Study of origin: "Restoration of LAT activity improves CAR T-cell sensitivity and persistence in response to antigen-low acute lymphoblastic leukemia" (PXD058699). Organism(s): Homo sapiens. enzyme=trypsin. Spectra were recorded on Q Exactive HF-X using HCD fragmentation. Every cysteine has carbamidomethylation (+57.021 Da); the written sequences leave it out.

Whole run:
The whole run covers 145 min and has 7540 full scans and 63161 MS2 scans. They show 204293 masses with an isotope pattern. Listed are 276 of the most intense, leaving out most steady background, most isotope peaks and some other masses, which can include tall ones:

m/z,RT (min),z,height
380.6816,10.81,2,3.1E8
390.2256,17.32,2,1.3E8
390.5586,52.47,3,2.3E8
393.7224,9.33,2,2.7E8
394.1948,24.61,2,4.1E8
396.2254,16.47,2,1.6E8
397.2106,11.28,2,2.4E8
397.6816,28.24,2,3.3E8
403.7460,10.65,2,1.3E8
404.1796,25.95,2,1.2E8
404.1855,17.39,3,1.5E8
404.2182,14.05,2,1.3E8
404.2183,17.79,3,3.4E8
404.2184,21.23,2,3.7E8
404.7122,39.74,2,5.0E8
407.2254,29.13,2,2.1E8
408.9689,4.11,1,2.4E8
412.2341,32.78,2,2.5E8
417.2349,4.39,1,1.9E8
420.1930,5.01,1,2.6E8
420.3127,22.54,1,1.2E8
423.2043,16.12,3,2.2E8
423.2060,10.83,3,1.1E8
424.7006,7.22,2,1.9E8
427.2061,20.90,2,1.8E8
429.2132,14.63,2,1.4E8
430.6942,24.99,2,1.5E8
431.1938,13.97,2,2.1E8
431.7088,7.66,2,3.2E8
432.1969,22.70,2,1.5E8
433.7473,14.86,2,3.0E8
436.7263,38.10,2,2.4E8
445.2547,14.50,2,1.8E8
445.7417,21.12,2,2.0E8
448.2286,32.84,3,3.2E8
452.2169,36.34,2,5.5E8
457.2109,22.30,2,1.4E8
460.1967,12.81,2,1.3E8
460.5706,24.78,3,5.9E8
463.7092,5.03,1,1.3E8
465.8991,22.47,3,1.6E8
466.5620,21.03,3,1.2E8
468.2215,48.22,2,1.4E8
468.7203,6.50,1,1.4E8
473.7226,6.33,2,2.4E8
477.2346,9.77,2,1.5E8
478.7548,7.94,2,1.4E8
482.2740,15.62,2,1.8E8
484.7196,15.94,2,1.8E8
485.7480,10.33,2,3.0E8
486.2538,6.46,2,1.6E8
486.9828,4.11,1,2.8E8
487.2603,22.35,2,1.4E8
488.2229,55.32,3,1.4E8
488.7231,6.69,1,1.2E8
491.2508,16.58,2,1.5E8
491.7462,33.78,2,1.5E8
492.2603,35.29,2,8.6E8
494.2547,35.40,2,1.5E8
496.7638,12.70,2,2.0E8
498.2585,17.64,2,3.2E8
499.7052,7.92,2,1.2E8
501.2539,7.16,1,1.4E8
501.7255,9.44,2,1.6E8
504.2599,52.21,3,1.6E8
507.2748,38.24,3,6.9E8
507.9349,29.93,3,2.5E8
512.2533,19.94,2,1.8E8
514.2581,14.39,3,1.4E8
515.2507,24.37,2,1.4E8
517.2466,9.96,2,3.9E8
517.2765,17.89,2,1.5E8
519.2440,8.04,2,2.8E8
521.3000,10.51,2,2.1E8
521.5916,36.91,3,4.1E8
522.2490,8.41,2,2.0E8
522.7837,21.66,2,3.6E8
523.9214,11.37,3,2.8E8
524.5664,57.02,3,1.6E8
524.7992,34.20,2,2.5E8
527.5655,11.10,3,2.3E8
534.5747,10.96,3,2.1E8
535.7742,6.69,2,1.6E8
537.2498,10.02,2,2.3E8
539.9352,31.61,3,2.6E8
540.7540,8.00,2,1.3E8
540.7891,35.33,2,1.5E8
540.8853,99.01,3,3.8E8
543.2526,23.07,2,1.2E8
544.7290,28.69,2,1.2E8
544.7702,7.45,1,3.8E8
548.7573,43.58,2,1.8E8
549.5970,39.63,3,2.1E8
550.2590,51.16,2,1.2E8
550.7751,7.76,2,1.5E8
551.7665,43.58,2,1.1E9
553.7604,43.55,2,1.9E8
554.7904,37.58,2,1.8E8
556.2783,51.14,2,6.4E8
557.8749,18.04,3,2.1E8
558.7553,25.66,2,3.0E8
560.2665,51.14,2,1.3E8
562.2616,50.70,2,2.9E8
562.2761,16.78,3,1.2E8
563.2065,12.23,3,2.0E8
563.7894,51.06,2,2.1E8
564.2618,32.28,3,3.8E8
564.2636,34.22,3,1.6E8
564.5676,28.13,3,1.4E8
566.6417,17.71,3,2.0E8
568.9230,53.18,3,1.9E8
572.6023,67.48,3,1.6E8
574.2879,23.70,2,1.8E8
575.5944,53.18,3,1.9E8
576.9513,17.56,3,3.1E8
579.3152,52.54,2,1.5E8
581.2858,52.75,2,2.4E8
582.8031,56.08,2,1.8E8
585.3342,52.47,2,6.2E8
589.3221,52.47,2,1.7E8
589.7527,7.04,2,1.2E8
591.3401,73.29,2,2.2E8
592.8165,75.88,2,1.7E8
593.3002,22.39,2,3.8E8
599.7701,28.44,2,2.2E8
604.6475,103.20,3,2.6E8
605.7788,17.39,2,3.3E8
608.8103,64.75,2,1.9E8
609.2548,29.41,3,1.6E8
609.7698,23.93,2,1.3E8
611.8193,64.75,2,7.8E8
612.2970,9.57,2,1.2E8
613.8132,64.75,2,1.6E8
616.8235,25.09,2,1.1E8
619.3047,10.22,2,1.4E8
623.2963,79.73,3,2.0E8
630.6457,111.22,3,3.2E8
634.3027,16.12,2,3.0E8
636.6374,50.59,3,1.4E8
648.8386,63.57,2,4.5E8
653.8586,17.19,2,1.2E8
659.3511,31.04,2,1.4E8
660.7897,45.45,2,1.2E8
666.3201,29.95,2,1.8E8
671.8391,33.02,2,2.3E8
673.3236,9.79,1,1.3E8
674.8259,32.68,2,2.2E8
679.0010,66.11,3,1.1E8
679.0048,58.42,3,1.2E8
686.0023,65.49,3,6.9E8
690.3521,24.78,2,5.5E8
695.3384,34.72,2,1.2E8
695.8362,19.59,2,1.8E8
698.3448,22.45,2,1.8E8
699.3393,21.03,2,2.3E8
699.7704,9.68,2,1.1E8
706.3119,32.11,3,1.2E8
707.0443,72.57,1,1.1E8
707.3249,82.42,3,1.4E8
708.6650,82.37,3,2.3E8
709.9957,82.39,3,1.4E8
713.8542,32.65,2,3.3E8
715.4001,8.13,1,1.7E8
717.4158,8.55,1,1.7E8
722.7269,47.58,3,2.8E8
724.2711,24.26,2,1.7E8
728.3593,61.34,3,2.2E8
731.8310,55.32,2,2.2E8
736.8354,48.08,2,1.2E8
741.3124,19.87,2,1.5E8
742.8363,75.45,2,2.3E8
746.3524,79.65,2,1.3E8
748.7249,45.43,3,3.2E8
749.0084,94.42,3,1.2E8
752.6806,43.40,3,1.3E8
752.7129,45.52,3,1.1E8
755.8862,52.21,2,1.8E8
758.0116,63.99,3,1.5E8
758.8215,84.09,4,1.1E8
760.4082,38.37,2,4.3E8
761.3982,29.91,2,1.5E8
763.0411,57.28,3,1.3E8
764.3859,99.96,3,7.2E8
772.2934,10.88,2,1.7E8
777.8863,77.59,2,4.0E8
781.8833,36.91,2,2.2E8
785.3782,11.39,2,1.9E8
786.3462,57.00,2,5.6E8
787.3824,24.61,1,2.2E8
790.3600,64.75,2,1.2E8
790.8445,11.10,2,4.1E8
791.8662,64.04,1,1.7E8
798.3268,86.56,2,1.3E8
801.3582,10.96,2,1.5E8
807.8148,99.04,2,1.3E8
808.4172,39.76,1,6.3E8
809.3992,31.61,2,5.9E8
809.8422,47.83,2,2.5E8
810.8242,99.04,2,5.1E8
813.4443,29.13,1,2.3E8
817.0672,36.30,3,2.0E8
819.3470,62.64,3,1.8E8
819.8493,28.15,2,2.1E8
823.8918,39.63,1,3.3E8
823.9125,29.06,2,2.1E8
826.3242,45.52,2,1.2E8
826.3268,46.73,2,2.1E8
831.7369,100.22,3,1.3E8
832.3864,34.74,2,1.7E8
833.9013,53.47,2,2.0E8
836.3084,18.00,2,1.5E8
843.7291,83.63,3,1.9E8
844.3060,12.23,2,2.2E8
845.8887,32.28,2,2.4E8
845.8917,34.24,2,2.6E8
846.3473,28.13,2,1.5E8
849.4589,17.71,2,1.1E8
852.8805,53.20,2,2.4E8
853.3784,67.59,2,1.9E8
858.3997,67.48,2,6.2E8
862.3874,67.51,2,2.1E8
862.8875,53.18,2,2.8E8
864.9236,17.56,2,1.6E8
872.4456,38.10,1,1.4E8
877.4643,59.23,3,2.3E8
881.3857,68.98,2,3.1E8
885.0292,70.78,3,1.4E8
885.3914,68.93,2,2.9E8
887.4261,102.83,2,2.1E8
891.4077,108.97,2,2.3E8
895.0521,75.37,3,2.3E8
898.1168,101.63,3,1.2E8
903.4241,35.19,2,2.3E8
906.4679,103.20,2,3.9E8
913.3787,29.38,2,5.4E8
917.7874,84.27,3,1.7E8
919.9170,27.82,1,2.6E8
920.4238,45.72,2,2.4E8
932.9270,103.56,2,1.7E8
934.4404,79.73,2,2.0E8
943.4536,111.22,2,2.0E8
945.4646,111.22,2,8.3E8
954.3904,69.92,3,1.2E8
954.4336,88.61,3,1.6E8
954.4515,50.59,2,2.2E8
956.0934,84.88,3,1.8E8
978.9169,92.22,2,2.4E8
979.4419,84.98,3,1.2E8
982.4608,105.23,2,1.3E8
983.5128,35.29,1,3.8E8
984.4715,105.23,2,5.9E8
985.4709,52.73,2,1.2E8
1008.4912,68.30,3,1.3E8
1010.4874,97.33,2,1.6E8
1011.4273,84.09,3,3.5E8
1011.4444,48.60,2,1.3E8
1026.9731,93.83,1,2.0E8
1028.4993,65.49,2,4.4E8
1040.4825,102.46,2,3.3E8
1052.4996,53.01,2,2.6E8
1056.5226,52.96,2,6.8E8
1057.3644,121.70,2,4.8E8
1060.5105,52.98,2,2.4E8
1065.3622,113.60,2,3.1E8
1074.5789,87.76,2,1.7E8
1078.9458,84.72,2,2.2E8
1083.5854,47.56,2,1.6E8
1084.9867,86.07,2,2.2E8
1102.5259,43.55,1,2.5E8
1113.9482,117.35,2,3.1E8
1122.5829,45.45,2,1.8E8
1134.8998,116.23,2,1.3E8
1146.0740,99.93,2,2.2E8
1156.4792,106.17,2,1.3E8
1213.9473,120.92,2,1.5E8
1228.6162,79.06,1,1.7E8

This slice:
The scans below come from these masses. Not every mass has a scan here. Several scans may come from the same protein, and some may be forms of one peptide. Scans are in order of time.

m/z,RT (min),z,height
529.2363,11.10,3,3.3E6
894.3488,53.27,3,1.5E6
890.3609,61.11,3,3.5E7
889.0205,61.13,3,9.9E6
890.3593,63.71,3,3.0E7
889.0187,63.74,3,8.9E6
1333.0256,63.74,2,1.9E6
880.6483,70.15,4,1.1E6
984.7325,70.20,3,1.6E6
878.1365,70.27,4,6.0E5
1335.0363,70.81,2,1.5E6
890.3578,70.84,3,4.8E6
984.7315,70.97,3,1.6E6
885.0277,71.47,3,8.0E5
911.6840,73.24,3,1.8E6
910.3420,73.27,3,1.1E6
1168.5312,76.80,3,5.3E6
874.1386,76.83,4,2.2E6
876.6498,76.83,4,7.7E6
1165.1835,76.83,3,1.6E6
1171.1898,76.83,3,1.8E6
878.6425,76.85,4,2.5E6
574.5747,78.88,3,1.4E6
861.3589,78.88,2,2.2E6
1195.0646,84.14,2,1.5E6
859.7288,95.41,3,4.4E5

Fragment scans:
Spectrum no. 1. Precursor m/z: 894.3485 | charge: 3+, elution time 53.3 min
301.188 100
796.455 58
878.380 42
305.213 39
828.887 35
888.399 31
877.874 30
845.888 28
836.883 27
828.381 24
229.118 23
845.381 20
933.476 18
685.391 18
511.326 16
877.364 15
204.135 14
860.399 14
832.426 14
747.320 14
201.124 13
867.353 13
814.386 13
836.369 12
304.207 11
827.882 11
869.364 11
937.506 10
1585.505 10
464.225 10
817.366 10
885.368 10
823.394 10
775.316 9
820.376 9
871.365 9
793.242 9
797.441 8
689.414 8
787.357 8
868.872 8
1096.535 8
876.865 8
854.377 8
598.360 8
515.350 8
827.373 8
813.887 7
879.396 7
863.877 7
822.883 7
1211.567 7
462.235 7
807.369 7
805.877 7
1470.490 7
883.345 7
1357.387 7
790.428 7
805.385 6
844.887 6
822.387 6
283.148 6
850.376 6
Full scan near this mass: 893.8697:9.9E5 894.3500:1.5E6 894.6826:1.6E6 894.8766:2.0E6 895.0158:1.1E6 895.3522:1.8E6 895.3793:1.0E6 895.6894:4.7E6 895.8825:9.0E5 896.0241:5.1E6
Proposed peptide: LDSSEM(+15.99)DHS(+79.97)ENEDYTM(+15.99)SSPLPGK
P(correct): 35%
Runners-up: LDSS(+79.97)EM(+15.99)DHSENEDYTM(+15.99)SSPLPGK (30%); LDS(+79.97)SEM(+15.99)DHSENEDYTM(+15.99)SSPLPGK (25%)
The doubt is over which residue is modified.
Assigned peaks, taking the likeliest candidate:
204.135 → y2
301.188 → y3
511.326 → y5
598.360 → y6
685.391 → y7
832.426 → y8
933.476 → y9
1096.535 → y10
1211.567 → y11
229.118 → b2
1470.490 → b12
1585.505 → b13
867.353 → b8-CH4SO
201.124 → a2

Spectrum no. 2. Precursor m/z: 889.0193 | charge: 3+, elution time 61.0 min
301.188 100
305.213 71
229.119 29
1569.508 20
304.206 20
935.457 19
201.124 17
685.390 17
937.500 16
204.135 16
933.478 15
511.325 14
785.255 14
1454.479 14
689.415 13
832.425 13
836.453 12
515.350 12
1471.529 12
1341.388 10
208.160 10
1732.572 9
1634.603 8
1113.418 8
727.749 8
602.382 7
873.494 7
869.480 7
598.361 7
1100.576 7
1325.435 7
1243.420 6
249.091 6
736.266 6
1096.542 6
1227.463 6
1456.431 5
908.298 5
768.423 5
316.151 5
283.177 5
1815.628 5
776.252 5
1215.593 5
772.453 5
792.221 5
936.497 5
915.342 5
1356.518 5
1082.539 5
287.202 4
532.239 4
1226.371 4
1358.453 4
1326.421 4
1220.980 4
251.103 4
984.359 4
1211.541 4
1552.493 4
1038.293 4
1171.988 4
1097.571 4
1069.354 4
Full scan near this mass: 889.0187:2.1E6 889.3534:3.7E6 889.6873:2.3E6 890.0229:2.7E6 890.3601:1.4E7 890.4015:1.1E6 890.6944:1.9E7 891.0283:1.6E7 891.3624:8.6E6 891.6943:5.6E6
Proposed peptide: LDSSEMDHS(+79.97)ENEDYTM(+15.99)SSPLPGK
P(correct): 75%
Runners-up: LDSS(+79.97)EMDHSENEDYTM(+15.99)SSPLPGK (20%)
The doubt is over which residue is modified.
Assigned peaks, taking the likeliest candidate:
204.135 → y2
301.188 → y3
511.325 → y5
598.361 → y6
685.390 → y7
832.425 → y8
933.478 → y9
1096.542 → y10
229.119 → b2
316.151 → b3
1325.435 → b11
1454.479 → b12
727.749 → b12++
1569.508 → b13
785.255 → b13++
1732.572 → b14
283.177 → y3-H2O
768.423 → y8-CH4SO
869.480 → y9-CH4SO
1113.418 → b10-H3PO4
1227.463 → b11-H3PO4
1471.529 → b13-H3PO4
1552.493 → b13-NH3
736.266 → b13-H3PO4++
776.252 → b13-H2O++
1634.603 → b14-H3PO4
1069.354 → b18-NH3++
201.124 → a2
249.091 → int. TM(+15.99)

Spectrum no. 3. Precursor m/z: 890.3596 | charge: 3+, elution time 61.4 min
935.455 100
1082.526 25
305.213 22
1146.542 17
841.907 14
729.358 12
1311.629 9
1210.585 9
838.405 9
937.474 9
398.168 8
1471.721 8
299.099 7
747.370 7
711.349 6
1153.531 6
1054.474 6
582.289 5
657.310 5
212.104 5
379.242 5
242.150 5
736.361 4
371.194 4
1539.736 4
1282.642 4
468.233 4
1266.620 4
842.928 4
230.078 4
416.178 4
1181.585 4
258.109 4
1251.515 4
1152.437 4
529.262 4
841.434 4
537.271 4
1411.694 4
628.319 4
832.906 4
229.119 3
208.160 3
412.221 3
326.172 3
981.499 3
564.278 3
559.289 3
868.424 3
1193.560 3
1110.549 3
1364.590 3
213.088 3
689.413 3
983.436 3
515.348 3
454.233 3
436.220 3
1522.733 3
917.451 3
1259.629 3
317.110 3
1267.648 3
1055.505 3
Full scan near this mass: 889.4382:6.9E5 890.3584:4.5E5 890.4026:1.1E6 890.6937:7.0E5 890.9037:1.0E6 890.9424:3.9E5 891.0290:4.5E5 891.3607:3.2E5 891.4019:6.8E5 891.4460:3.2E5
Proposed peptide: LDSSEMDHSENEDYT(+79.97)M(+15.99)SSPLPGK(+4.03)
P(correct): 15%
Runners-up: LDSSEMDHSENEDY(+79.97)TM(+15.99)SSPLPGK(+4.03) (10%); LDSSEMDHSENEDYTM(+15.99)SS(+79.97)PLPGK(+4.03) (5%); LDSS(+79.97)EM(+15.99)DHSENEDYTMSSPLPGK(+4.03) (5%)
The doubt is over which residue is modified.
Assigned peaks, taking the likeliest candidate:
208.160 → y2
305.213 → y3
515.348 → y5
689.413 → y7
229.119 → b2

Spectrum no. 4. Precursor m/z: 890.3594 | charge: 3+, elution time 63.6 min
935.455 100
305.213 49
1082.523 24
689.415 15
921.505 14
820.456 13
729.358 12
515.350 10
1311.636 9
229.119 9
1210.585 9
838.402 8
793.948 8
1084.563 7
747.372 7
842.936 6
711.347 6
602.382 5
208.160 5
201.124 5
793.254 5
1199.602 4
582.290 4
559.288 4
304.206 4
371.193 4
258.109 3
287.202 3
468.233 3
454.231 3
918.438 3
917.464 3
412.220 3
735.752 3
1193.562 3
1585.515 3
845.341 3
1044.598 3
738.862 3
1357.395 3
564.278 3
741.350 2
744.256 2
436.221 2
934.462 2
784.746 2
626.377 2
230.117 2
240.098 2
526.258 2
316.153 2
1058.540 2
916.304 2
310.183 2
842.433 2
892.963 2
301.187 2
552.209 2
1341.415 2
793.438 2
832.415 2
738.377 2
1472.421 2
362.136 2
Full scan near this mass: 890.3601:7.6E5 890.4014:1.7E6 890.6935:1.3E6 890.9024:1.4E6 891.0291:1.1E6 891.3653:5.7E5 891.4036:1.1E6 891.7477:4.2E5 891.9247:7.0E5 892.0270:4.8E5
Proposed peptide: LDSSEM(+15.99)DHS(+79.97)ENEDYTMSSPLPGK(+4.03)
P(correct): 45%
Runners-up: LDSS(+79.97)EM(+15.99)DHSENEDYTMSSPLPGK(+4.03) (45%); LDS(+79.97)SEM(+15.99)DHSENEDYTMSSPLPGK(+4.03) (5%)
The doubt is over which residue is modified.
Assigned peaks, taking the likeliest candidate:
208.160 → y2
305.213 → y3
515.350 → y5
602.382 → y6
689.415 → y7
820.456 → y8
921.505 → y9
1084.563 → y10
1199.602 → y11
229.119 → b2
316.153 → b3
1585.515 → b13
793.254 → b13++
287.202 → y3-H2O
784.746 → b13-NH3++
916.304 → b15-H2O++
201.124 → a2

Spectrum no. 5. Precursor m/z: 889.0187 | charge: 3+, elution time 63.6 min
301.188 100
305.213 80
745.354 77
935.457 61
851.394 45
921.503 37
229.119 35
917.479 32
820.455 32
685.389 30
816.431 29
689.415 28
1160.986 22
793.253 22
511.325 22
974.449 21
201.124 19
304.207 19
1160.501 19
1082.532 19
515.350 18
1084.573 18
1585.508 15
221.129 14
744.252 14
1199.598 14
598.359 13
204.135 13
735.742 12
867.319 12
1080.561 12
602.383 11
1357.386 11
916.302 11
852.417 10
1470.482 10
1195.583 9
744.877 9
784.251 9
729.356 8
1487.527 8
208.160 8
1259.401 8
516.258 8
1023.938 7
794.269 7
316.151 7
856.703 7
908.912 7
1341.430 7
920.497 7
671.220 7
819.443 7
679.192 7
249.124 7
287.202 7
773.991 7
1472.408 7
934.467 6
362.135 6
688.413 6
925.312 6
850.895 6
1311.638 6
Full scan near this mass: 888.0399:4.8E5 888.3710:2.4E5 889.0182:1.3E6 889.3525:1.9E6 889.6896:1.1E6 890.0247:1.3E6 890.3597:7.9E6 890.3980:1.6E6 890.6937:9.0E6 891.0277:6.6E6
Proposed peptide: LDSSEM(+15.99)DHS(+79.97)ENEDYTMSSPLPGK
P(correct): 50%
Runners-up: LDSS(+79.97)EM(+15.99)DHSENEDYTMSSPLPGK (45%)
The doubt is over which residue is modified.
Assigned peaks, taking the likeliest candidate:
204.135 → y2
301.188 → y3
511.325 → y5
598.359 → y6
685.389 → y7
816.431 → y8
917.479 → y9
229.119 → b2
316.151 → b3
1341.430 → b11
671.220 → b11++
1470.482 → b12
735.742 → b12++
1585.508 → b13
793.253 → b13++
925.312 → b15++
1487.527 → b13-H3PO4
784.251 → b13-H2O++
916.302 → b15-H2O++
201.124 → a2

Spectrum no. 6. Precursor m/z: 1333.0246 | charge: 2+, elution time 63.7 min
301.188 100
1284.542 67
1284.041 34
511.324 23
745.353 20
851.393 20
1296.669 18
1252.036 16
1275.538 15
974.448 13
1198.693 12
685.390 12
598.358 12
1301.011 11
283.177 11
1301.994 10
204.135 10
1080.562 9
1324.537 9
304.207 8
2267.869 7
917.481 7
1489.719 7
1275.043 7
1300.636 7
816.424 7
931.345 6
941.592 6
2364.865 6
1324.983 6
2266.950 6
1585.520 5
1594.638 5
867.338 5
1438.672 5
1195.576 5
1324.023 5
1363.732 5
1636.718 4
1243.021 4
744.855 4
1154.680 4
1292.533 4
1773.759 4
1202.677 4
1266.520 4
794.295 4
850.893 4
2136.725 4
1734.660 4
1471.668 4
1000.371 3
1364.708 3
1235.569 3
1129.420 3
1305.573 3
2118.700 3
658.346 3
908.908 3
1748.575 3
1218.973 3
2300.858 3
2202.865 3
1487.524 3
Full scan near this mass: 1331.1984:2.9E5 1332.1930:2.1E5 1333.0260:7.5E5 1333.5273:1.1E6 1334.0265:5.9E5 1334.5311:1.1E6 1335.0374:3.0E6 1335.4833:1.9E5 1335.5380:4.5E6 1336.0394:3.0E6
Proposed peptide: LDSSEM(+15.99)DHS(+79.97)ENEDYTMSSPLPGK
P(correct): 99%
Runners-up: none
Assigned peaks:
204.135 → y2
301.188 → y3
511.324 → y5
598.358 → y6
685.390 → y7
816.424 → y8
917.481 → y9
1195.576 → y11
1438.672 → y13
1218.973 → y21++
794.295 → b7
931.345 → b8
1585.520 → b13
1748.575 → b14
2364.865 → b20
283.177 → y3-H2O
1636.718 → y15-H3PO4
1773.759 → y16-H3PO4
1000.371 → b9-H3PO4
1129.420 → b10-H3PO4
1487.524 → b13-H3PO4
2136.725 → b18-H2O
2300.858 → b20-CH4SO
1284.041 → p-H3PO4++
1324.023 → p-H2O++
1284.542 → p-H3PO4++ iso1

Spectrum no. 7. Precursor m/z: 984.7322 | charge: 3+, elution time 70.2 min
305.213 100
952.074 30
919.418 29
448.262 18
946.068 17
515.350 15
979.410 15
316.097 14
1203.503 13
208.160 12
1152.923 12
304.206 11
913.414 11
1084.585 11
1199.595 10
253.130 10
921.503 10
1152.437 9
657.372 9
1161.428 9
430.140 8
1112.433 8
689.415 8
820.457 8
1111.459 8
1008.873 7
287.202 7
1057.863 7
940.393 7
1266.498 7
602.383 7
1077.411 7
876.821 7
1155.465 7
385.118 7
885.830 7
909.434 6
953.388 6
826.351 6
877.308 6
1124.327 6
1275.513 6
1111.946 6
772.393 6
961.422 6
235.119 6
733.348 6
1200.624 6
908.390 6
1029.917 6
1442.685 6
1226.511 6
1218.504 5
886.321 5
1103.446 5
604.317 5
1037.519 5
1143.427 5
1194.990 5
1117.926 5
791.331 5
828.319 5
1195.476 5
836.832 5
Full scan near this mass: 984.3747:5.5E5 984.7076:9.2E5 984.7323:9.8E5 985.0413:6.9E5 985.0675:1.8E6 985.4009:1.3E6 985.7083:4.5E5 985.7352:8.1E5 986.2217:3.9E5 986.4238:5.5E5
Proposed peptide: GR(+6.02)LDSS(+79.97)EMDHS(+79.97)ENEDYTMSSPLPGK(+4.03)
P(correct): 55%
Runners-up: GR(+6.02)LDS(+79.97)SEMDHS(+79.97)ENEDYTMSSPLPGK(+4.03) (45%)
The doubt is over which residue is modified.
Assigned peaks, taking the likeliest candidate:
208.160 → y2
305.213 → y3
515.350 → y5
602.383 → y6
689.415 → y7
820.457 → y8
921.503 → y9
1199.595 → y11
1442.685 → y13
448.262 → b4
1077.411 → b9
877.308 → b14++
287.202 → y3-H2O
604.317 → b6-H3PO4
828.319 → b14-H3PO4++
885.830 → b15-H3PO4++
1057.863 → b17-H2O++
1275.513 → b22-H3PO4++
952.074 → p-H3PO4+++

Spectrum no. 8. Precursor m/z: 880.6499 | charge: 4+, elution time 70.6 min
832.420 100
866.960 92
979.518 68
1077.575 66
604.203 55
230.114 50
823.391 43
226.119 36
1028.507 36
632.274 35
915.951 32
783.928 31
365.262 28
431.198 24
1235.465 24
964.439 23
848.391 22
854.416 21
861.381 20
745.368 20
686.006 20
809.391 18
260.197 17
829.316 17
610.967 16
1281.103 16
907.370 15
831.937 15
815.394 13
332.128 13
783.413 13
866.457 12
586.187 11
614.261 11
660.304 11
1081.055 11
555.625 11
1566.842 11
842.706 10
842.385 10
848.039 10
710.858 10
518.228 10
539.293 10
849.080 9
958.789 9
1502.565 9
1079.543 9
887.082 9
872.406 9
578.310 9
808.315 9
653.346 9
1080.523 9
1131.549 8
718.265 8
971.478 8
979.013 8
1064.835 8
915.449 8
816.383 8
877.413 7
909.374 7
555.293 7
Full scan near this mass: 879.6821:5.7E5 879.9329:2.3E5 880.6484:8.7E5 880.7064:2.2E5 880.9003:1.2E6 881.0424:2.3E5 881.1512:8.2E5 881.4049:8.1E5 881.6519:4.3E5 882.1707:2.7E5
Proposed peptide: TQPSM(+15.99)VSNPGSCSDPQPS(+79.97)PEMK(+4.03)PHSYLDAIR(+6.02)
P(correct): 90%
Runners-up: none
Assigned peaks:
365.262 → y3
1077.575 → y9
539.293 → y9++
1566.842 → y13
783.928 → y13++
915.951 → y15++
610.967 → y15+++
1028.507 → y17++
686.006 → y17+++
230.114 → b2
660.304 → b6
861.381 → b8
866.960 → y15-H3PO4++
979.518 → y17-H3PO4++
1281.103 → y23-H3PO4++
226.119 → int. QP
332.128 → int. PSM(+15.99)
431.198 → int. PSM(+15.99)V
518.228 → int. PSM(+15.99)VS
604.203 → int. PGSCSD
632.274 → int. PSM(+15.99)VSN

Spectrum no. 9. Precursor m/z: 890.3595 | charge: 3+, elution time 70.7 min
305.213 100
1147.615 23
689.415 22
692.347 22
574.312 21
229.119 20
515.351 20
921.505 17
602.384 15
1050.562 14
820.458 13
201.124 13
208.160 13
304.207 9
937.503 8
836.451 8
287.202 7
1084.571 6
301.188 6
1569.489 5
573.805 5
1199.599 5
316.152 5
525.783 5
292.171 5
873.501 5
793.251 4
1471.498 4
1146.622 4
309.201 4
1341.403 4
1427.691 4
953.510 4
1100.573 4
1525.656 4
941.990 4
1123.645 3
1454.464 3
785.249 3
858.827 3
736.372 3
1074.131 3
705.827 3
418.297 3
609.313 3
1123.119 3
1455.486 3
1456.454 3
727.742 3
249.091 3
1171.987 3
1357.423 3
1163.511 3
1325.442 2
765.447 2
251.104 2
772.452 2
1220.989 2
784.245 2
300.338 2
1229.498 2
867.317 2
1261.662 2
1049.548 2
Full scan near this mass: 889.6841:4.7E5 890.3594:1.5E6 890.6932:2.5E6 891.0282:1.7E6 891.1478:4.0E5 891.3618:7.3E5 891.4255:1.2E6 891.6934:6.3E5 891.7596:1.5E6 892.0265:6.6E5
Against scan 6, the neutral mass is about 4.02 Da heavier. Shifted by that mass: scan 6's y2 to 208.160, y3 to 305.213, y5 to 515.351, y6 to 602.384, y7 to 689.415.
Proposed peptide: LDSSEM(+15.99)DHS(+79.97)ENEDYTMSSPLPGK(+4.03)
P(correct): 90%
Runners-up: LDSSEMDHS(+79.97)ENEDYTM(+15.99)SSPLPGK(+4.03) (5%)
The doubt is over which residue is modified.
Assigned peaks, taking the likeliest candidate:
208.160 → y2
305.213 → y3
418.297 → y4
515.351 → y5
602.384 → y6
689.415 → y7
820.458 → y8
921.505 → y9
1084.571 → y10
1199.599 → y11
1220.989 → y21++
229.119 → b2
316.152 → b3
793.251 → b13++
287.202 → y3-H2O
1171.987 → y21-H3PO4++
1229.498 → y22-H3PO4++
784.245 → b13-H2O++
201.124 → a2

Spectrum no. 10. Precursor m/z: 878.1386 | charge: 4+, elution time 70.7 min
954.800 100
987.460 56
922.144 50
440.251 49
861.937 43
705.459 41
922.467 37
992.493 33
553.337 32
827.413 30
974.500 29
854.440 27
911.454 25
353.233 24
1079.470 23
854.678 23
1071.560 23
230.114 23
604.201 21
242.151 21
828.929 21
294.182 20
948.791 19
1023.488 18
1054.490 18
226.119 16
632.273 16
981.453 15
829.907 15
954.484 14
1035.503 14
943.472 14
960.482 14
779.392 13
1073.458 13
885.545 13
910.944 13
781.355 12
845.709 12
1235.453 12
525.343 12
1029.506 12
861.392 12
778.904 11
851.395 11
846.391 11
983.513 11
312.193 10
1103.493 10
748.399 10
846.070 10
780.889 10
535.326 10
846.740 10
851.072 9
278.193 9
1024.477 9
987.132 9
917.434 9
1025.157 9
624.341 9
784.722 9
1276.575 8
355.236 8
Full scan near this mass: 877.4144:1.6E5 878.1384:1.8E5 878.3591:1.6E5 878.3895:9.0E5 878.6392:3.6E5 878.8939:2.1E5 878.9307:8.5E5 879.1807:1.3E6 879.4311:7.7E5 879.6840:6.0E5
Relative to scan 8, the neutral mass is about 10.05 Da lighter. Recurring here: scan 8's b2 and b8. Moved by the same mass, divided by the ion's charge: that scan's y13++ to 778.904, y15++ to 910.944, y17++ to 1023.488.
Proposed peptide: TQPSM(+15.99)VSNPGSCSDPQPS(+79.97)PEMKPHSYLDAIR
P(correct): 90%
Runners-up: none
Assigned peaks:
294.182 → y5++
974.500 → y8
1071.560 → y9
778.904 → y13++
910.944 → y15++
1023.488 → y17++
1276.575 → y22++
230.114 → b2
861.392 → b8
861.937 → y15-H3PO4++

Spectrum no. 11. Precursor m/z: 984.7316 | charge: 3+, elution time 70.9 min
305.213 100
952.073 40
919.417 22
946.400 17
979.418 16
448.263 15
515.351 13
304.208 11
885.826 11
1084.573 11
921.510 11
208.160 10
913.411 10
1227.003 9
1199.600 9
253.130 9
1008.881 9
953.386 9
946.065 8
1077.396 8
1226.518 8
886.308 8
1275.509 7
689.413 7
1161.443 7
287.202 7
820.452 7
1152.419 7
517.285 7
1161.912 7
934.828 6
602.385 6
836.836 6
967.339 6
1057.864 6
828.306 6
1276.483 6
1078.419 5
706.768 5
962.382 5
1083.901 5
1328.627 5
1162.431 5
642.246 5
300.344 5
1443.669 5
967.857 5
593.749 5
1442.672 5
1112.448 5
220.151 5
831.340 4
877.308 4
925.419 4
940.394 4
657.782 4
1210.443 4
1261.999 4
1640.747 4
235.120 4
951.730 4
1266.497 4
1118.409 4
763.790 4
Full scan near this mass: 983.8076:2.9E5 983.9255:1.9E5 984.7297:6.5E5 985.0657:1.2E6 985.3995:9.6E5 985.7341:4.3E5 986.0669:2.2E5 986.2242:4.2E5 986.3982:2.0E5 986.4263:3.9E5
Compared with scan 9, this peptide measures about 283.12 Da heavier. The peaks in common include that scan's y3, y5, y6, y7, y8, y9, y10 and y11. Shifted by that mass, divided by the ion's charge: scan 9's b13++ to 934.828 (b15++ here).
Proposed peptide: GR(+6.02)LDS(+79.97)SEMDHS(+79.97)ENEDYTMSSPLPGK(+4.03)
P(correct): 75%
Runners-up: GR(+6.02)LDSS(+79.97)EMDHS(+79.97)ENEDYTMSSPLPGK(+4.03) (20%)
The doubt is over which residue is modified.
Assigned peaks, taking the likeliest candidate:
208.160 → y2
305.213 → y3
515.351 → y5
602.385 → y6
689.413 → y7
820.452 → y8
921.510 → y9
1084.573 → y10
1199.600 → y11
1328.627 → y12
1442.672 → y13
220.151 → b2
448.263 → b4
831.340 → b7
962.382 → b8
1077.396 → b9
877.308 → b14++
934.828 → b15++
287.202 → y3-H2O
1640.747 → y15-H3PO4
517.285 → b5-H3PO4
979.418 → b9-H3PO4
642.246 → b11-H3PO4++
706.768 → b12-H3PO4++
763.790 → b13-H3PO4++
828.306 → b14-H3PO4++
885.826 → b15-H3PO4++
967.339 → b16-H3PO4++
1057.864 → b17-H2O++
1275.509 → b22-H3PO4++
952.073 → p-H3PO4+++
1443.669 → y13 iso1

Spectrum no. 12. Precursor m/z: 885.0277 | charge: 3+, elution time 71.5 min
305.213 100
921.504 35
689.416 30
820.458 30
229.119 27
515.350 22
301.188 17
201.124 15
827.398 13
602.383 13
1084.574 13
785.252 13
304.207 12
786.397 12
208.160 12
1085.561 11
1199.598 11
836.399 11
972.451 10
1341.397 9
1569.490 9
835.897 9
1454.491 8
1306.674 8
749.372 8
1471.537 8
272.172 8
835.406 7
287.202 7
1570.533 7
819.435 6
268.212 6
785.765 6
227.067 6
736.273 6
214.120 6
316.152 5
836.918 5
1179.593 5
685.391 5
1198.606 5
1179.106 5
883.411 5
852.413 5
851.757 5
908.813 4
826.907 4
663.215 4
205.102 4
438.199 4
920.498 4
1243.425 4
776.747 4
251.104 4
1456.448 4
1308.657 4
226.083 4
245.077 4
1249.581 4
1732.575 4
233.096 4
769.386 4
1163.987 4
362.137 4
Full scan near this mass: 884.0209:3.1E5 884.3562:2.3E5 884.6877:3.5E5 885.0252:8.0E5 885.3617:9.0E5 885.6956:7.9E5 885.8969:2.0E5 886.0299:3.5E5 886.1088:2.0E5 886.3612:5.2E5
Relative to scan 9, the neutral mass is about 16.00 Da lighter. Recurring here: that scan's y3, y5, y6, y7, y8, y9, y10 and y11. Moved by the same mass, divided by the ion's charge: that scan's b13++ to 785.252.
Proposed peptide: LDSSEMDHS(+79.97)ENEDYTMSSPLPGK(+4.03)
P(correct): 60%
Runners-up: LDSS(+79.97)EMDHSENEDYTMSSPLPGK(+4.03) (35%)
The doubt is over which residue is modified.
Assigned peaks, taking the likeliest candidate:
208.160 → y2
305.213 → y3
515.350 → y5
602.383 → y6
689.416 → y7
820.458 → y8
921.504 → y9
1084.574 → y10
1199.598 → y11
229.119 → b2
316.152 → b3
1454.491 → b12
785.252 → b13++
1732.575 → b14
287.202 → y3-H2O
1163.987 → y21-H3PO4++
1471.537 → b13-H3PO4
736.273 → b13-H3PO4++
776.747 → b13-NH3++
201.124 → a2
205.102 → int. TM-CO
227.067 → int. ED-H2O
233.096 → int. TM
245.077 → int. ED

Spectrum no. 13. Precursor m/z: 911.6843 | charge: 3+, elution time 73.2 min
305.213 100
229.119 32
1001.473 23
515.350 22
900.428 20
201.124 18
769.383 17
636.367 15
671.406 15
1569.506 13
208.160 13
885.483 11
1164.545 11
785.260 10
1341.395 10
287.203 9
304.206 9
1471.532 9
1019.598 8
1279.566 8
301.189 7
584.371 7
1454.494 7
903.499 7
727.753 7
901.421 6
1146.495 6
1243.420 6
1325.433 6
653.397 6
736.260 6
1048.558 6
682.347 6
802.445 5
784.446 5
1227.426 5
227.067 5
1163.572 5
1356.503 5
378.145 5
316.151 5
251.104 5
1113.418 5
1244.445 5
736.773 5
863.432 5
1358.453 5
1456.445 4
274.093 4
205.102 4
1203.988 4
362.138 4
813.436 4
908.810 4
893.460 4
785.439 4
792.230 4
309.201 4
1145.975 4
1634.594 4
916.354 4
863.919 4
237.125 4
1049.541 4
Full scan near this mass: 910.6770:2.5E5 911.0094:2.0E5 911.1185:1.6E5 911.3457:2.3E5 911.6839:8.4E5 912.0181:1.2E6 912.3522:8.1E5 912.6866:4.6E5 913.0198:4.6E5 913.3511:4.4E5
Proposed peptide: LDSSEMDHS(+79.97)ENEDYTMSS(+79.97)PLPGK(+4.03)
P(correct): 50%
Runners-up: LDSS(+79.97)EMDHSENEDYTMSS(+79.97)PLPGK(+4.03) (45%); LDS(+79.97)SEMDHSENEDYTMSS(+79.97)PLPGK(+4.03) (5%)
The doubt is over which residue is modified.
Assigned peaks, taking the likeliest candidate:
208.160 → y2
305.213 → y3
515.350 → y5
682.347 → y6
769.383 → y7
900.428 → y8
1001.473 → y9
1164.545 → y10
1279.566 → y11
229.119 → b2
316.151 → b3
1325.433 → b11
1454.494 → b12
727.753 → b12++
1569.506 → b13
785.260 → b13++
287.203 → y3-H2O
584.371 → y6-H3PO4
671.406 → y7-H3PO4
802.445 → y8-H3PO4
903.499 → y9-H3PO4
1203.988 → y21-H3PO4++
1244.445 → y21-NH3++
1113.418 → b10-H3PO4
1356.503 → b12-H3PO4
1471.532 → b13-H3PO4
736.260 → b13-H3PO4++
1634.594 → b14-H3PO4
908.810 → b15-NH3++
201.124 → a2
378.145 → int. S(+79.97)PL

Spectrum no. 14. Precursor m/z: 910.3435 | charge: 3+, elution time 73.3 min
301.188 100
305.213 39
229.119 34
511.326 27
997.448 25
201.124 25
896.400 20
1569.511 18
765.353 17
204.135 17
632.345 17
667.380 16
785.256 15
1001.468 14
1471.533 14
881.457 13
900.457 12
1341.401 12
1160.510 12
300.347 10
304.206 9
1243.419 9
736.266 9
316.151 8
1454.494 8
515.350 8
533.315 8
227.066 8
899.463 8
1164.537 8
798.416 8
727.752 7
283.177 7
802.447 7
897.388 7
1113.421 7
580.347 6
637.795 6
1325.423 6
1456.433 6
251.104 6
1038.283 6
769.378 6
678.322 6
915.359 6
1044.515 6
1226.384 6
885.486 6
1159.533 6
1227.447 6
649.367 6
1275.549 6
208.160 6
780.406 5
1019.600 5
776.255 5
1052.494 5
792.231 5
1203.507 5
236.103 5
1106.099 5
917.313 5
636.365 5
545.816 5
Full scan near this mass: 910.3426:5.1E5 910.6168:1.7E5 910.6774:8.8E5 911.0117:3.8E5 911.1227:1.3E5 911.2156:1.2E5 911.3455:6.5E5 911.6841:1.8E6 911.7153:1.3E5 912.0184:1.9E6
Compared with scan 6, the neutral mass is about 63.97 Da heavier. The peaks in common include that scan's y2, y3 and y5.
Proposed peptide: LDSSEMDHS(+79.97)ENEDYTMSS(+79.97)PLPGK
P(correct): 85%
Runners-up: LDSS(+79.97)EMDHSENEDYTMSS(+79.97)PLPGK (10%)
The doubt is over which residue is modified.
Assigned peaks, taking the likeliest candidate:
204.135 → y2
301.188 → y3
511.326 → y5
678.322 → y6
765.353 → y7
896.400 → y8
997.448 → y9
1160.510 → y10
1275.549 → y11
229.119 → b2
316.151 → b3
915.359 → b8
1325.423 → b11
1454.494 → b12
727.752 → b12++
1569.511 → b13
785.256 → b13++
917.313 → b15++
283.177 → y3-H2O
580.347 → y6-H3PO4
667.380 → y7-H3PO4
798.416 → y8-H3PO4
899.463 → y9-H3PO4
1113.421 → b10-H3PO4
1227.447 → b11-H3PO4
1471.533 → b13-H3PO4
736.266 → b13-H3PO4++
776.255 → b13-H2O++
201.124 → a2

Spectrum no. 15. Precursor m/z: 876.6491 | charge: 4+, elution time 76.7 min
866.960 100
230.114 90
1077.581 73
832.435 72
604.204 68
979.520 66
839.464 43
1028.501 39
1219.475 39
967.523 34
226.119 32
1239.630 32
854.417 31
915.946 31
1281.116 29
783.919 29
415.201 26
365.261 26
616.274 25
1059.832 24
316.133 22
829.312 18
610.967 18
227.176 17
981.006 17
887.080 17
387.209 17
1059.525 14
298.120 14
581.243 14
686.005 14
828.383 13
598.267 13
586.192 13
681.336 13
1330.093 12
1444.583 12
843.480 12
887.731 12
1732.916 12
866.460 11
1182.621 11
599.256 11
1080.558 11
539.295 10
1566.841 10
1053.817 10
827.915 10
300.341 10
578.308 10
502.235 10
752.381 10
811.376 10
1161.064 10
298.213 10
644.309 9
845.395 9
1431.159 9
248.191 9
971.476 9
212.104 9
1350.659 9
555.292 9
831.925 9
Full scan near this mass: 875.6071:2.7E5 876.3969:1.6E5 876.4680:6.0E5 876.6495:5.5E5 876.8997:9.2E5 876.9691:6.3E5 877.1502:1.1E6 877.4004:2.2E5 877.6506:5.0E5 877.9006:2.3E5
Compared with scan 8, this peptide measures about 16.00 Da lighter. Recurring here: that scan's y9, y9++, y13, y13++, y15++, y15+++, y17++ and y17+++. Shifted by that mass: scan 8's b6 to 644.309, b8 to 845.395.
Proposed peptide: TQPSMVSNPGSCSDPQPS(+79.97)PEMK(+4.03)PHSYLDAIR(+6.02)
P(correct): 90%
Runners-up: none
Assigned peaks:
365.261 → y3
1077.581 → y9
539.295 → y9++
1566.841 → y13
783.919 → y13++
915.946 → y15++
610.967 → y15+++
1028.501 → y17++
686.005 → y17+++
1330.093 → y23++
887.080 → y23+++
230.114 → b2
644.309 → b6
845.395 → b8
1732.916 → y15-H3PO4
866.960 → y15-H3PO4++
971.476 → y16-NH3++
979.520 → y17-H3PO4++
1080.558 → y19-H3PO4++
1281.116 → y23-H3PO4++
212.104 → b2-H2O
226.119 → int. QP
298.120 → int. PSM-H2O
316.133 → int. PSM
415.201 → int. PSMV
502.235 → int. PSMVS
604.204 → int. PGSCSD
616.274 → int. PSMVSN

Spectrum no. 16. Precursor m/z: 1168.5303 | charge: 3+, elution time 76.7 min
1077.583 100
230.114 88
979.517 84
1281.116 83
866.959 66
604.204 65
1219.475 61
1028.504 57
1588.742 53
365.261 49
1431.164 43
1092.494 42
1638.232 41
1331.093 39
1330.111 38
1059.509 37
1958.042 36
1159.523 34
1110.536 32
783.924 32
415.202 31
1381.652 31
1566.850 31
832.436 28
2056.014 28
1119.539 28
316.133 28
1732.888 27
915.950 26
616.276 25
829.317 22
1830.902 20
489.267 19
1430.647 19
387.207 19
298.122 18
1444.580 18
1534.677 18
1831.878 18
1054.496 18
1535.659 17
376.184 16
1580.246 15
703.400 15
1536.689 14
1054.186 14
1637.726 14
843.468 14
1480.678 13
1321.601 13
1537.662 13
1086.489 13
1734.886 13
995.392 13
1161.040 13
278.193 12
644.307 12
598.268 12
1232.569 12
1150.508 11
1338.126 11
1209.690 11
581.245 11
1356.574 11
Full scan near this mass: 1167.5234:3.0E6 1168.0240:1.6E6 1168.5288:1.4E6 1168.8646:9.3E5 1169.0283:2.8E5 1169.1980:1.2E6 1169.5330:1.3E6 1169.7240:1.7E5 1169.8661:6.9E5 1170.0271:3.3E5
Same neutral mass as scan 15, in a different charge state and at about the same time. The peaks in common include scan 15's b6, y3, y9, y13, y13++, y15++, y17++ and y23++.
Proposed peptide: TQPSMVSNPGSCSDPQPS(+79.97)PEMK(+4.03)PHSYLDAIR(+6.02)
P(correct): 90%
Runners-up: none
Assigned peaks:
365.261 → y3
843.468 → y7
1077.583 → y9
1209.690 → y10
1566.850 → y13
783.924 → y13++
1830.902 → y15
915.950 → y15++
2056.014 → y17
1028.504 → y17++
1330.111 → y23++
1430.647 → y25++
1637.726 → y29++
230.114 → b2
644.307 → b6
1086.489 → b11
1732.888 → y15-H3PO4
866.959 → y15-H3PO4++
1958.042 → y17-H3PO4
979.517 → y17-H3PO4++
1232.569 → y22-H3PO4++
1281.116 → y23-H3PO4++
1321.601 → y23-NH3++
1338.126 → y24-H3PO4++
1381.652 → y25-H3PO4++
1431.164 → y26-H3PO4++
1536.689 → y27-H2O++
1588.742 → y29-H3PO4++
298.122 → int. PSM-H2O
316.133 → int. PSM
415.202 → int. PSMV
604.204 → int. PGSCSD
616.276 → int. PSMVSN
1638.232 → y29++ iso1

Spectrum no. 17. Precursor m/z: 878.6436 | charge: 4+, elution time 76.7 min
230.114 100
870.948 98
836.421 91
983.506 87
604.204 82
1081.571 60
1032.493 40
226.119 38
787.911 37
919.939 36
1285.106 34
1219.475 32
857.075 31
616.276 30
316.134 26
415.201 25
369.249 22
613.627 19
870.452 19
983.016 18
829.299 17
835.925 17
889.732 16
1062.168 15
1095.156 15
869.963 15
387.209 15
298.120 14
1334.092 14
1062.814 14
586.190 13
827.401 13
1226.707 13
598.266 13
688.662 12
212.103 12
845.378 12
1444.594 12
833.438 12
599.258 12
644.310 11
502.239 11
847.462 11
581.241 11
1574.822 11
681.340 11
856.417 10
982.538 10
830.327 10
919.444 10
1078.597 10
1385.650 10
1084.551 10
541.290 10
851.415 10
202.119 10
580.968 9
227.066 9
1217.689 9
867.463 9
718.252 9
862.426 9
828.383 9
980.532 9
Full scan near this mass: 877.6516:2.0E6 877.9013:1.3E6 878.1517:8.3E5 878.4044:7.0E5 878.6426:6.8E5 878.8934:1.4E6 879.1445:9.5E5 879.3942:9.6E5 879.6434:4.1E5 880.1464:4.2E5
Proposed peptide: no reliable match

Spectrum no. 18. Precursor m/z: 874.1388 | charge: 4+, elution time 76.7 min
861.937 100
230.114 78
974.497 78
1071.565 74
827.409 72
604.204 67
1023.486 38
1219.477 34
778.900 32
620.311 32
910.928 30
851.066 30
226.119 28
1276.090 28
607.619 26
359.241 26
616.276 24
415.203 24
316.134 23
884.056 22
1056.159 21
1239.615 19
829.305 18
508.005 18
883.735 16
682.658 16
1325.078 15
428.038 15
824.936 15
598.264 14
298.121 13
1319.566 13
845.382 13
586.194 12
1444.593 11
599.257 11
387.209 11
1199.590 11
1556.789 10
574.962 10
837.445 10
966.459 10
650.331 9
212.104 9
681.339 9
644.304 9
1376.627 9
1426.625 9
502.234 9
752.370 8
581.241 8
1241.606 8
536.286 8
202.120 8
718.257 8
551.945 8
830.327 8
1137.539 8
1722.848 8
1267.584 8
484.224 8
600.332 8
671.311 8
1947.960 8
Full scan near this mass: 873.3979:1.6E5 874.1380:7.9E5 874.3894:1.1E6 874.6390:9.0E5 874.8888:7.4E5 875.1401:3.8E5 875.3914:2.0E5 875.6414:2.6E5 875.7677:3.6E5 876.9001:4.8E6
Relative to scan 10, the neutral mass is about 16.00 Da lighter. Recurring here: scan 10's b2, y8, y9, y13++, y15++ and y17++. Moved by the same mass: that scan's b8 to 845.382.
Proposed peptide: TQPSMVSNPGSCSDPQPS(+79.97)PEMKPHSYLDAIR
P(correct): 90%
Runners-up: none
Assigned peaks:
359.241 → y3
837.445 → y7
974.497 → y8
1071.565 → y9
536.286 → y9++
600.332 → y10++
1556.789 → y13
778.900 → y13++
910.928 → y15++
607.619 → y15+++
1023.486 → y17++
682.658 → y17+++
1325.078 → y23++
883.735 → y23+++
230.114 → b2
644.304 → b6
845.382 → b8
1722.848 → y15-H3PO4
861.937 → y15-H3PO4++
966.459 → y16-NH3++
1947.960 → y17-H3PO4
1276.090 → y23-H3PO4++
1376.627 → y25-H3PO4++
212.104 → b2-H2O
202.120 → a2
226.119 → int. QP
298.121 → int. PSM-H2O
316.134 → int. PSM
415.203 → int. PSMV
502.234 → int. PSMVS
604.204 → int. PGSCSD
616.276 → int. PSMVSN

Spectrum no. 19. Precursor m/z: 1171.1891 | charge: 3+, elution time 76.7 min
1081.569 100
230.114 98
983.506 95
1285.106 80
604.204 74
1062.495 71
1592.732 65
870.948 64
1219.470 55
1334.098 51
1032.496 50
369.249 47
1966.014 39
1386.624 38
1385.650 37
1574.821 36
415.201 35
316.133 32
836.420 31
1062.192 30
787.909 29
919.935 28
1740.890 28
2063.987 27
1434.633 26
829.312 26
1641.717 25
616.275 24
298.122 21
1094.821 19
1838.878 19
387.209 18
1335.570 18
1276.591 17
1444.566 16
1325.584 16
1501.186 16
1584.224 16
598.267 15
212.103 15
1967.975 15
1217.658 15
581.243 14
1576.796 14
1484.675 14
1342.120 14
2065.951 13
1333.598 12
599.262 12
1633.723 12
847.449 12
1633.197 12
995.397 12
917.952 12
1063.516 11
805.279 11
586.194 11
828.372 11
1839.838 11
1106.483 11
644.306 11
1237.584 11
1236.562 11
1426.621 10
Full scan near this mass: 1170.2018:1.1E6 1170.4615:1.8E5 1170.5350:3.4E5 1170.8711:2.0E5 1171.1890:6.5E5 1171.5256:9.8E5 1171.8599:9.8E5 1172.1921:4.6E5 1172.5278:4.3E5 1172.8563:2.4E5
Proposed peptide: TQPS(+79.97)M(+15.99)VSNPGSCSDPQPSPEMKPHSYLDAIR with an M+2 precursor
P(correct): 55%
Runners-up: none
Assigned peaks:
1740.890 → y15
870.948 → y15++
1966.014 → y17
983.506 → y17++
1236.562 → y22++
1285.106 → y23++
1342.120 → y24++
1385.650 → y25++
230.114 → b2
2063.987 → y18-NH3
1032.496 → y18-NH3++
1276.591 → y23-NH3++
1333.598 → y24-NH3++
212.103 → b2-H2O
1334.098 → y24-NH3++ iso1

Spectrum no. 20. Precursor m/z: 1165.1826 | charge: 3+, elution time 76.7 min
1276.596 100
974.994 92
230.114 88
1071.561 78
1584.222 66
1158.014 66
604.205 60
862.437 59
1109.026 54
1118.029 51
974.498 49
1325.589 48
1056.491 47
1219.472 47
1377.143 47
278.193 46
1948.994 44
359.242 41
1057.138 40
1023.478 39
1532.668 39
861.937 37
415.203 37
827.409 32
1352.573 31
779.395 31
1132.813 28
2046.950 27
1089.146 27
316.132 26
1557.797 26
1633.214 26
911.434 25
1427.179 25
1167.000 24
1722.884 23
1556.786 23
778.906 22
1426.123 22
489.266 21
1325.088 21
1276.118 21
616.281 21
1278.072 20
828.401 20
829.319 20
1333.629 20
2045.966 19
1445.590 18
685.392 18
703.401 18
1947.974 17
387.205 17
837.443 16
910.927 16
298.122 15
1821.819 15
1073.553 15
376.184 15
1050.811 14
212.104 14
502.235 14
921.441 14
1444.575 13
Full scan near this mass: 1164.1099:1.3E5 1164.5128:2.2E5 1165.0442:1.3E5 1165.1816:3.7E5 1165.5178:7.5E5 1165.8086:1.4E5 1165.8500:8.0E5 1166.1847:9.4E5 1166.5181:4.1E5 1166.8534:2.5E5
Same neutral mass as scan 18, at another charge and at about the same time. Shared peaks include that scan's y7, y8, y9, y13, y13++, y15++, y17++ and y23++.
Proposed peptide: TQPSMVSNPGSCSDPQPS(+79.97)PEMKPHSYLDAIR
P(correct): 90%
Runners-up: none
Assigned peaks:
359.242 → y3
837.443 → y7
974.498 → y8
1071.561 → y9
1556.786 → y13
778.906 → y13++
910.927 → y15++
2045.966 → y17
1023.478 → y17++
1325.088 → y23++
230.114 → b2
1722.884 → y15-H3PO4
861.937 → y15-H3PO4++
1947.974 → y17-H3PO4
212.104 → b2-H2O
1445.590 → b26-NH3++
298.122 → int. PSM-H2O
316.132 → int. PSM
415.203 → int. PSMV
502.235 → int. PSMVS
604.205 → int. PGSCSD
616.281 → int. PSMVSN
862.437 → y15-H3PO4++ iso1
911.434 → y15++ iso1
1325.589 → y23++ iso1
1557.797 → y13 iso1

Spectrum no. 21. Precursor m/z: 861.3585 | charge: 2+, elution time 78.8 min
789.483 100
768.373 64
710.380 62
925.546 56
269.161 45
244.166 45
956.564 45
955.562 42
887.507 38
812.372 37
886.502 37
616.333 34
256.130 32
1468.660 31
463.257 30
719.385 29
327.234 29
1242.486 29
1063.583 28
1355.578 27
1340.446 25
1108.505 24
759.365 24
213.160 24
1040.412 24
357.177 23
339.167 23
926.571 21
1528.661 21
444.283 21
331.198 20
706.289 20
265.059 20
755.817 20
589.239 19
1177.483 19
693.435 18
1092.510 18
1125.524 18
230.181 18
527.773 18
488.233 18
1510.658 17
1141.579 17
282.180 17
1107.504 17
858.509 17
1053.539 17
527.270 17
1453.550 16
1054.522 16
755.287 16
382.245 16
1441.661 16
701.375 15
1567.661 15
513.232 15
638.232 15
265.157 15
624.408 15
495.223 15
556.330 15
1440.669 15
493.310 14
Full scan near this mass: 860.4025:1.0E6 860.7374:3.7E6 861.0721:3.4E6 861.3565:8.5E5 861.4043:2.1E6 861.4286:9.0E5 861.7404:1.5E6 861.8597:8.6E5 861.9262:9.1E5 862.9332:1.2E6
Proposed peptide: LVSFHDDS(+79.97)DEDLLH
P(correct): 99%
Runners-up: none
Assigned peaks:
269.161 → y2
382.245 → y3
638.232 → y10++
755.287 → y12++
213.160 → b2
1453.550 → b12
1040.412 → y9-H3PO4
1177.483 → y10-H3PO4
589.239 → y10-H3PO4++
706.289 → y12-H3PO4++
1510.658 → y13-H3PO4
755.817 → y13-H3PO4++
282.180 → b3-H2O
1242.486 → b11-H3PO4
1355.578 → b12-H3PO4
1468.660 → b13-H3PO4
812.372 → p-H3PO4++

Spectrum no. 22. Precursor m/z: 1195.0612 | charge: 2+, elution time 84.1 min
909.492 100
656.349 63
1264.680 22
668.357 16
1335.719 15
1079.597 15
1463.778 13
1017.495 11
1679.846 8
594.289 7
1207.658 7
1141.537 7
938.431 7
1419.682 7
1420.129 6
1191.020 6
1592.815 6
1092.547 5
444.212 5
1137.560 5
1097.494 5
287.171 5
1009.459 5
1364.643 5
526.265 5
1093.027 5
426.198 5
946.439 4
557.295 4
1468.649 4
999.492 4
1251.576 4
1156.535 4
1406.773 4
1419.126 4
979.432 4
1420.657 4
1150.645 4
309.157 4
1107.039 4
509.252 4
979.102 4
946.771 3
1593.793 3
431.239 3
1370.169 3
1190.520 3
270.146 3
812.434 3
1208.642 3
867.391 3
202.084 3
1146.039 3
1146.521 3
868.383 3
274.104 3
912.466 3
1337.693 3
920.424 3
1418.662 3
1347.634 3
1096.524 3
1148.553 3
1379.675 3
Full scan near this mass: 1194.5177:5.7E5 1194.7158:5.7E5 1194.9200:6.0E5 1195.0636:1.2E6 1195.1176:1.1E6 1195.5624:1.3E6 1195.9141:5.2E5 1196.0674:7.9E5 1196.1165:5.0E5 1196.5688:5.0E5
Proposed peptide: S(+79.97)SLVNESEGAAGGAGIPGVPGAGAGAR
P(correct): 85%
Runners-up: SS(+79.97)LVNESEGAAGGAGIPGVPGAGAGAR (10%)
The doubt is over which residue is modified.
Assigned peaks, taking the likeliest candidate:
431.239 → y5
656.349 → y8
812.434 → y10
909.492 → y11
1079.597 → y13
1150.645 → y14
1207.658 → y15
1264.680 → y16
1335.719 → y17
668.357 → y17++
1463.778 → y19
1592.815 → y20
1679.846 → y21
270.146 → b3-H3PO4
274.104 → int. SEG

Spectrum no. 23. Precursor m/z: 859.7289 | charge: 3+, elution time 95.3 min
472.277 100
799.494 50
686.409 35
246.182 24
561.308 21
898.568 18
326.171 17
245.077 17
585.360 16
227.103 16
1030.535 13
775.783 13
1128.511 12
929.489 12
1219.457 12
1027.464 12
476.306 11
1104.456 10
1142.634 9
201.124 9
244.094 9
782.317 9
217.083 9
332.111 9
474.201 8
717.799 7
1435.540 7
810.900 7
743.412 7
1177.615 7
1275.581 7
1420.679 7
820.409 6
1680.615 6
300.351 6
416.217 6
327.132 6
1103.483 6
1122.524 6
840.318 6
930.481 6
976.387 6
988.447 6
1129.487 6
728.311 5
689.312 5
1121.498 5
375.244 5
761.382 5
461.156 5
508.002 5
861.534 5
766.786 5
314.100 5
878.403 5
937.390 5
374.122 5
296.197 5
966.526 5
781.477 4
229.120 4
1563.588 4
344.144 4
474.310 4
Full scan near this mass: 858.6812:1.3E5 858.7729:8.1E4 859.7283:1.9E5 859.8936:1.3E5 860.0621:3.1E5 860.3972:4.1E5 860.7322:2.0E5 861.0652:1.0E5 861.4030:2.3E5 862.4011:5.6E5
Proposed peptide: ALSS(+79.97)LHGDDQDSEDEVLTIPEVK
P(correct): 55%
Runners-up: ALS(+79.97)SLHGDDQDSEDEVLTIPEVK (40%)
The doubt is over which residue is modified.
Assigned peaks, taking the likeliest candidate:
246.182 → y2
472.277 → y4
585.360 → y5
686.409 → y6
799.494 → y7
898.568 → y8
1142.634 → y10
689.312 → b6
976.387 → b9
1104.456 → b10
1219.457 → b11
1435.540 → b13
775.783 → b14++
840.318 → b15++
781.477 → y7-H2O
728.311 → b7-H2O
878.403 → b9-H3PO4
1121.498 → b11-H3PO4
766.786 → b14-H2O++
937.390 → b17-H2O++
201.124 → int. LS
217.083 → int. SE
227.103 → int. PE
229.120 → int. EV
244.094 → int. DQ
245.077 → int. ED
314.100 → int. DSE-H2O
326.171 → int. PEV
332.111 → int. DSE
344.144 → int. DEV
374.122 → int. EDE
461.156 → int. SEDE

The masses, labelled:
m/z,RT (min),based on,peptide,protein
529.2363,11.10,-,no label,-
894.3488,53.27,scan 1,LDSSEM(+15.99)DHS(+79.97)ENEDYTM(+15.99)SSPLPGK (site uncertain),PDS5B
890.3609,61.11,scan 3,LDSSEMDHSENEDYT(+79.97)M(+15.99)SSPLPGK(+4.03) (only a guess),"PDS5B, if the peptide is right"
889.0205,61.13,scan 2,LDSSEMDHS(+79.97)ENEDYTM(+15.99)SSPLPGK (site uncertain),PDS5B
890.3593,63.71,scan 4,LDSSEM(+15.99)DHS(+79.97)ENEDYTMSSPLPGK(+4.03) (site uncertain),PDS5B
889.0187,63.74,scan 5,LDSSEM(+15.99)DHS(+79.97)ENEDYTMSSPLPGK (site uncertain),PDS5B
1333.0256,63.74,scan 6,LDSSEM(+15.99)DHS(+79.97)ENEDYTMSSPLPGK,PDS5B
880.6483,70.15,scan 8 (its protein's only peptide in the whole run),TQPSM(+15.99)VSNPGSCSDPQPS(+79.97)PEMK(+4.03)PHSYLDAIR(+6.02),MKRN2 (rests on one peptide)
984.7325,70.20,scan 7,GR(+6.02)LDSS(+79.97)EMDHS(+79.97)ENEDYTMSSPLPGK(+4.03) (site uncertain),PDS5B
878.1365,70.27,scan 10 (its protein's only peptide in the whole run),TQPSM(+15.99)VSNPGSCSDPQPS(+79.97)PEMKPHSYLDAIR,MKRN2 (rests on one peptide)
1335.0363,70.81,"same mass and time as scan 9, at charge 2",LDSSEM(+15.99)DHS(+79.97)ENEDYTMSSPLPGK(+4.03) (site uncertain),PDS5B
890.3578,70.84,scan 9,LDSSEM(+15.99)DHS(+79.97)ENEDYTMSSPLPGK(+4.03) (site uncertain),PDS5B
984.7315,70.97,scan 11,GR(+6.02)LDS(+79.97)SEMDHS(+79.97)ENEDYTMSSPLPGK(+4.03) (site uncertain),PDS5B
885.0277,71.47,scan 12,LDSSEMDHS(+79.97)ENEDYTMSSPLPGK(+4.03) (site uncertain),PDS5B
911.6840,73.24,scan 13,LDSSEMDHS(+79.97)ENEDYTMSS(+79.97)PLPGK(+4.03) (site uncertain),PDS5B
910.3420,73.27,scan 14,LDSSEMDHS(+79.97)ENEDYTMSS(+79.97)PLPGK (site uncertain),PDS5B
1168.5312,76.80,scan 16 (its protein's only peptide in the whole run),TQPSMVSNPGSCSDPQPS(+79.97)PEMK(+4.03)PHSYLDAIR(+6.02),MKRN2 (rests on one peptide)
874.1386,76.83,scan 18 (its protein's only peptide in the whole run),TQPSMVSNPGSCSDPQPS(+79.97)PEMKPHSYLDAIR,MKRN2 (rests on one peptide)
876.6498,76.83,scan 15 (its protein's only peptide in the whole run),TQPSMVSNPGSCSDPQPS(+79.97)PEMK(+4.03)PHSYLDAIR(+6.02),MKRN2 (rests on one peptide)
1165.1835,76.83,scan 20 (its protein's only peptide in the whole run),TQPSMVSNPGSCSDPQPS(+79.97)PEMKPHSYLDAIR,MKRN2 (rests on one peptide)
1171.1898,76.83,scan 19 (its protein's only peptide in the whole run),TQPS(+79.97)M(+15.99)VSNPGSCSDPQPSPEMKPHSYLDAIR with an M+2 precursor (uncertain),"MKRN2, if the peptide is right (rests on one peptide)"
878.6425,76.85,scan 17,no label,-
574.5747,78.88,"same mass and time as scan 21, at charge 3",LVSFHDDS(+79.97)DEDLLH,IGF2R
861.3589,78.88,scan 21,LVSFHDDS(+79.97)DEDLLH,IGF2R
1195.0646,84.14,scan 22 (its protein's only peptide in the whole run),S(+79.97)SLVNESEGAAGGAGIPGVPGAGAGAR (site uncertain),TCF7 (rests on one peptide)
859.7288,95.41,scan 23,ALSS(+79.97)LHGDDQDSEDEVLTIPEVK (site uncertain),IGF2R

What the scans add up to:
- Scans 1, 2, 4, 5, 6, 7, 9, 11, 12, 13 and 14: 2 peptides of Sister chromatid cohesion protein PDS5 homolog B (PDS5B, Q9NTI5). These scans cover residues 1172-1196 of its 1447 residues. Scan 3 may belong here too.
- Scans 21 and 23: 2 peptides of Cation-independent mannose-6-phosphate receptor (IGF2R, P11717). These scans cover residues 2398-2420 and 2477-2490 of its 2491 residues.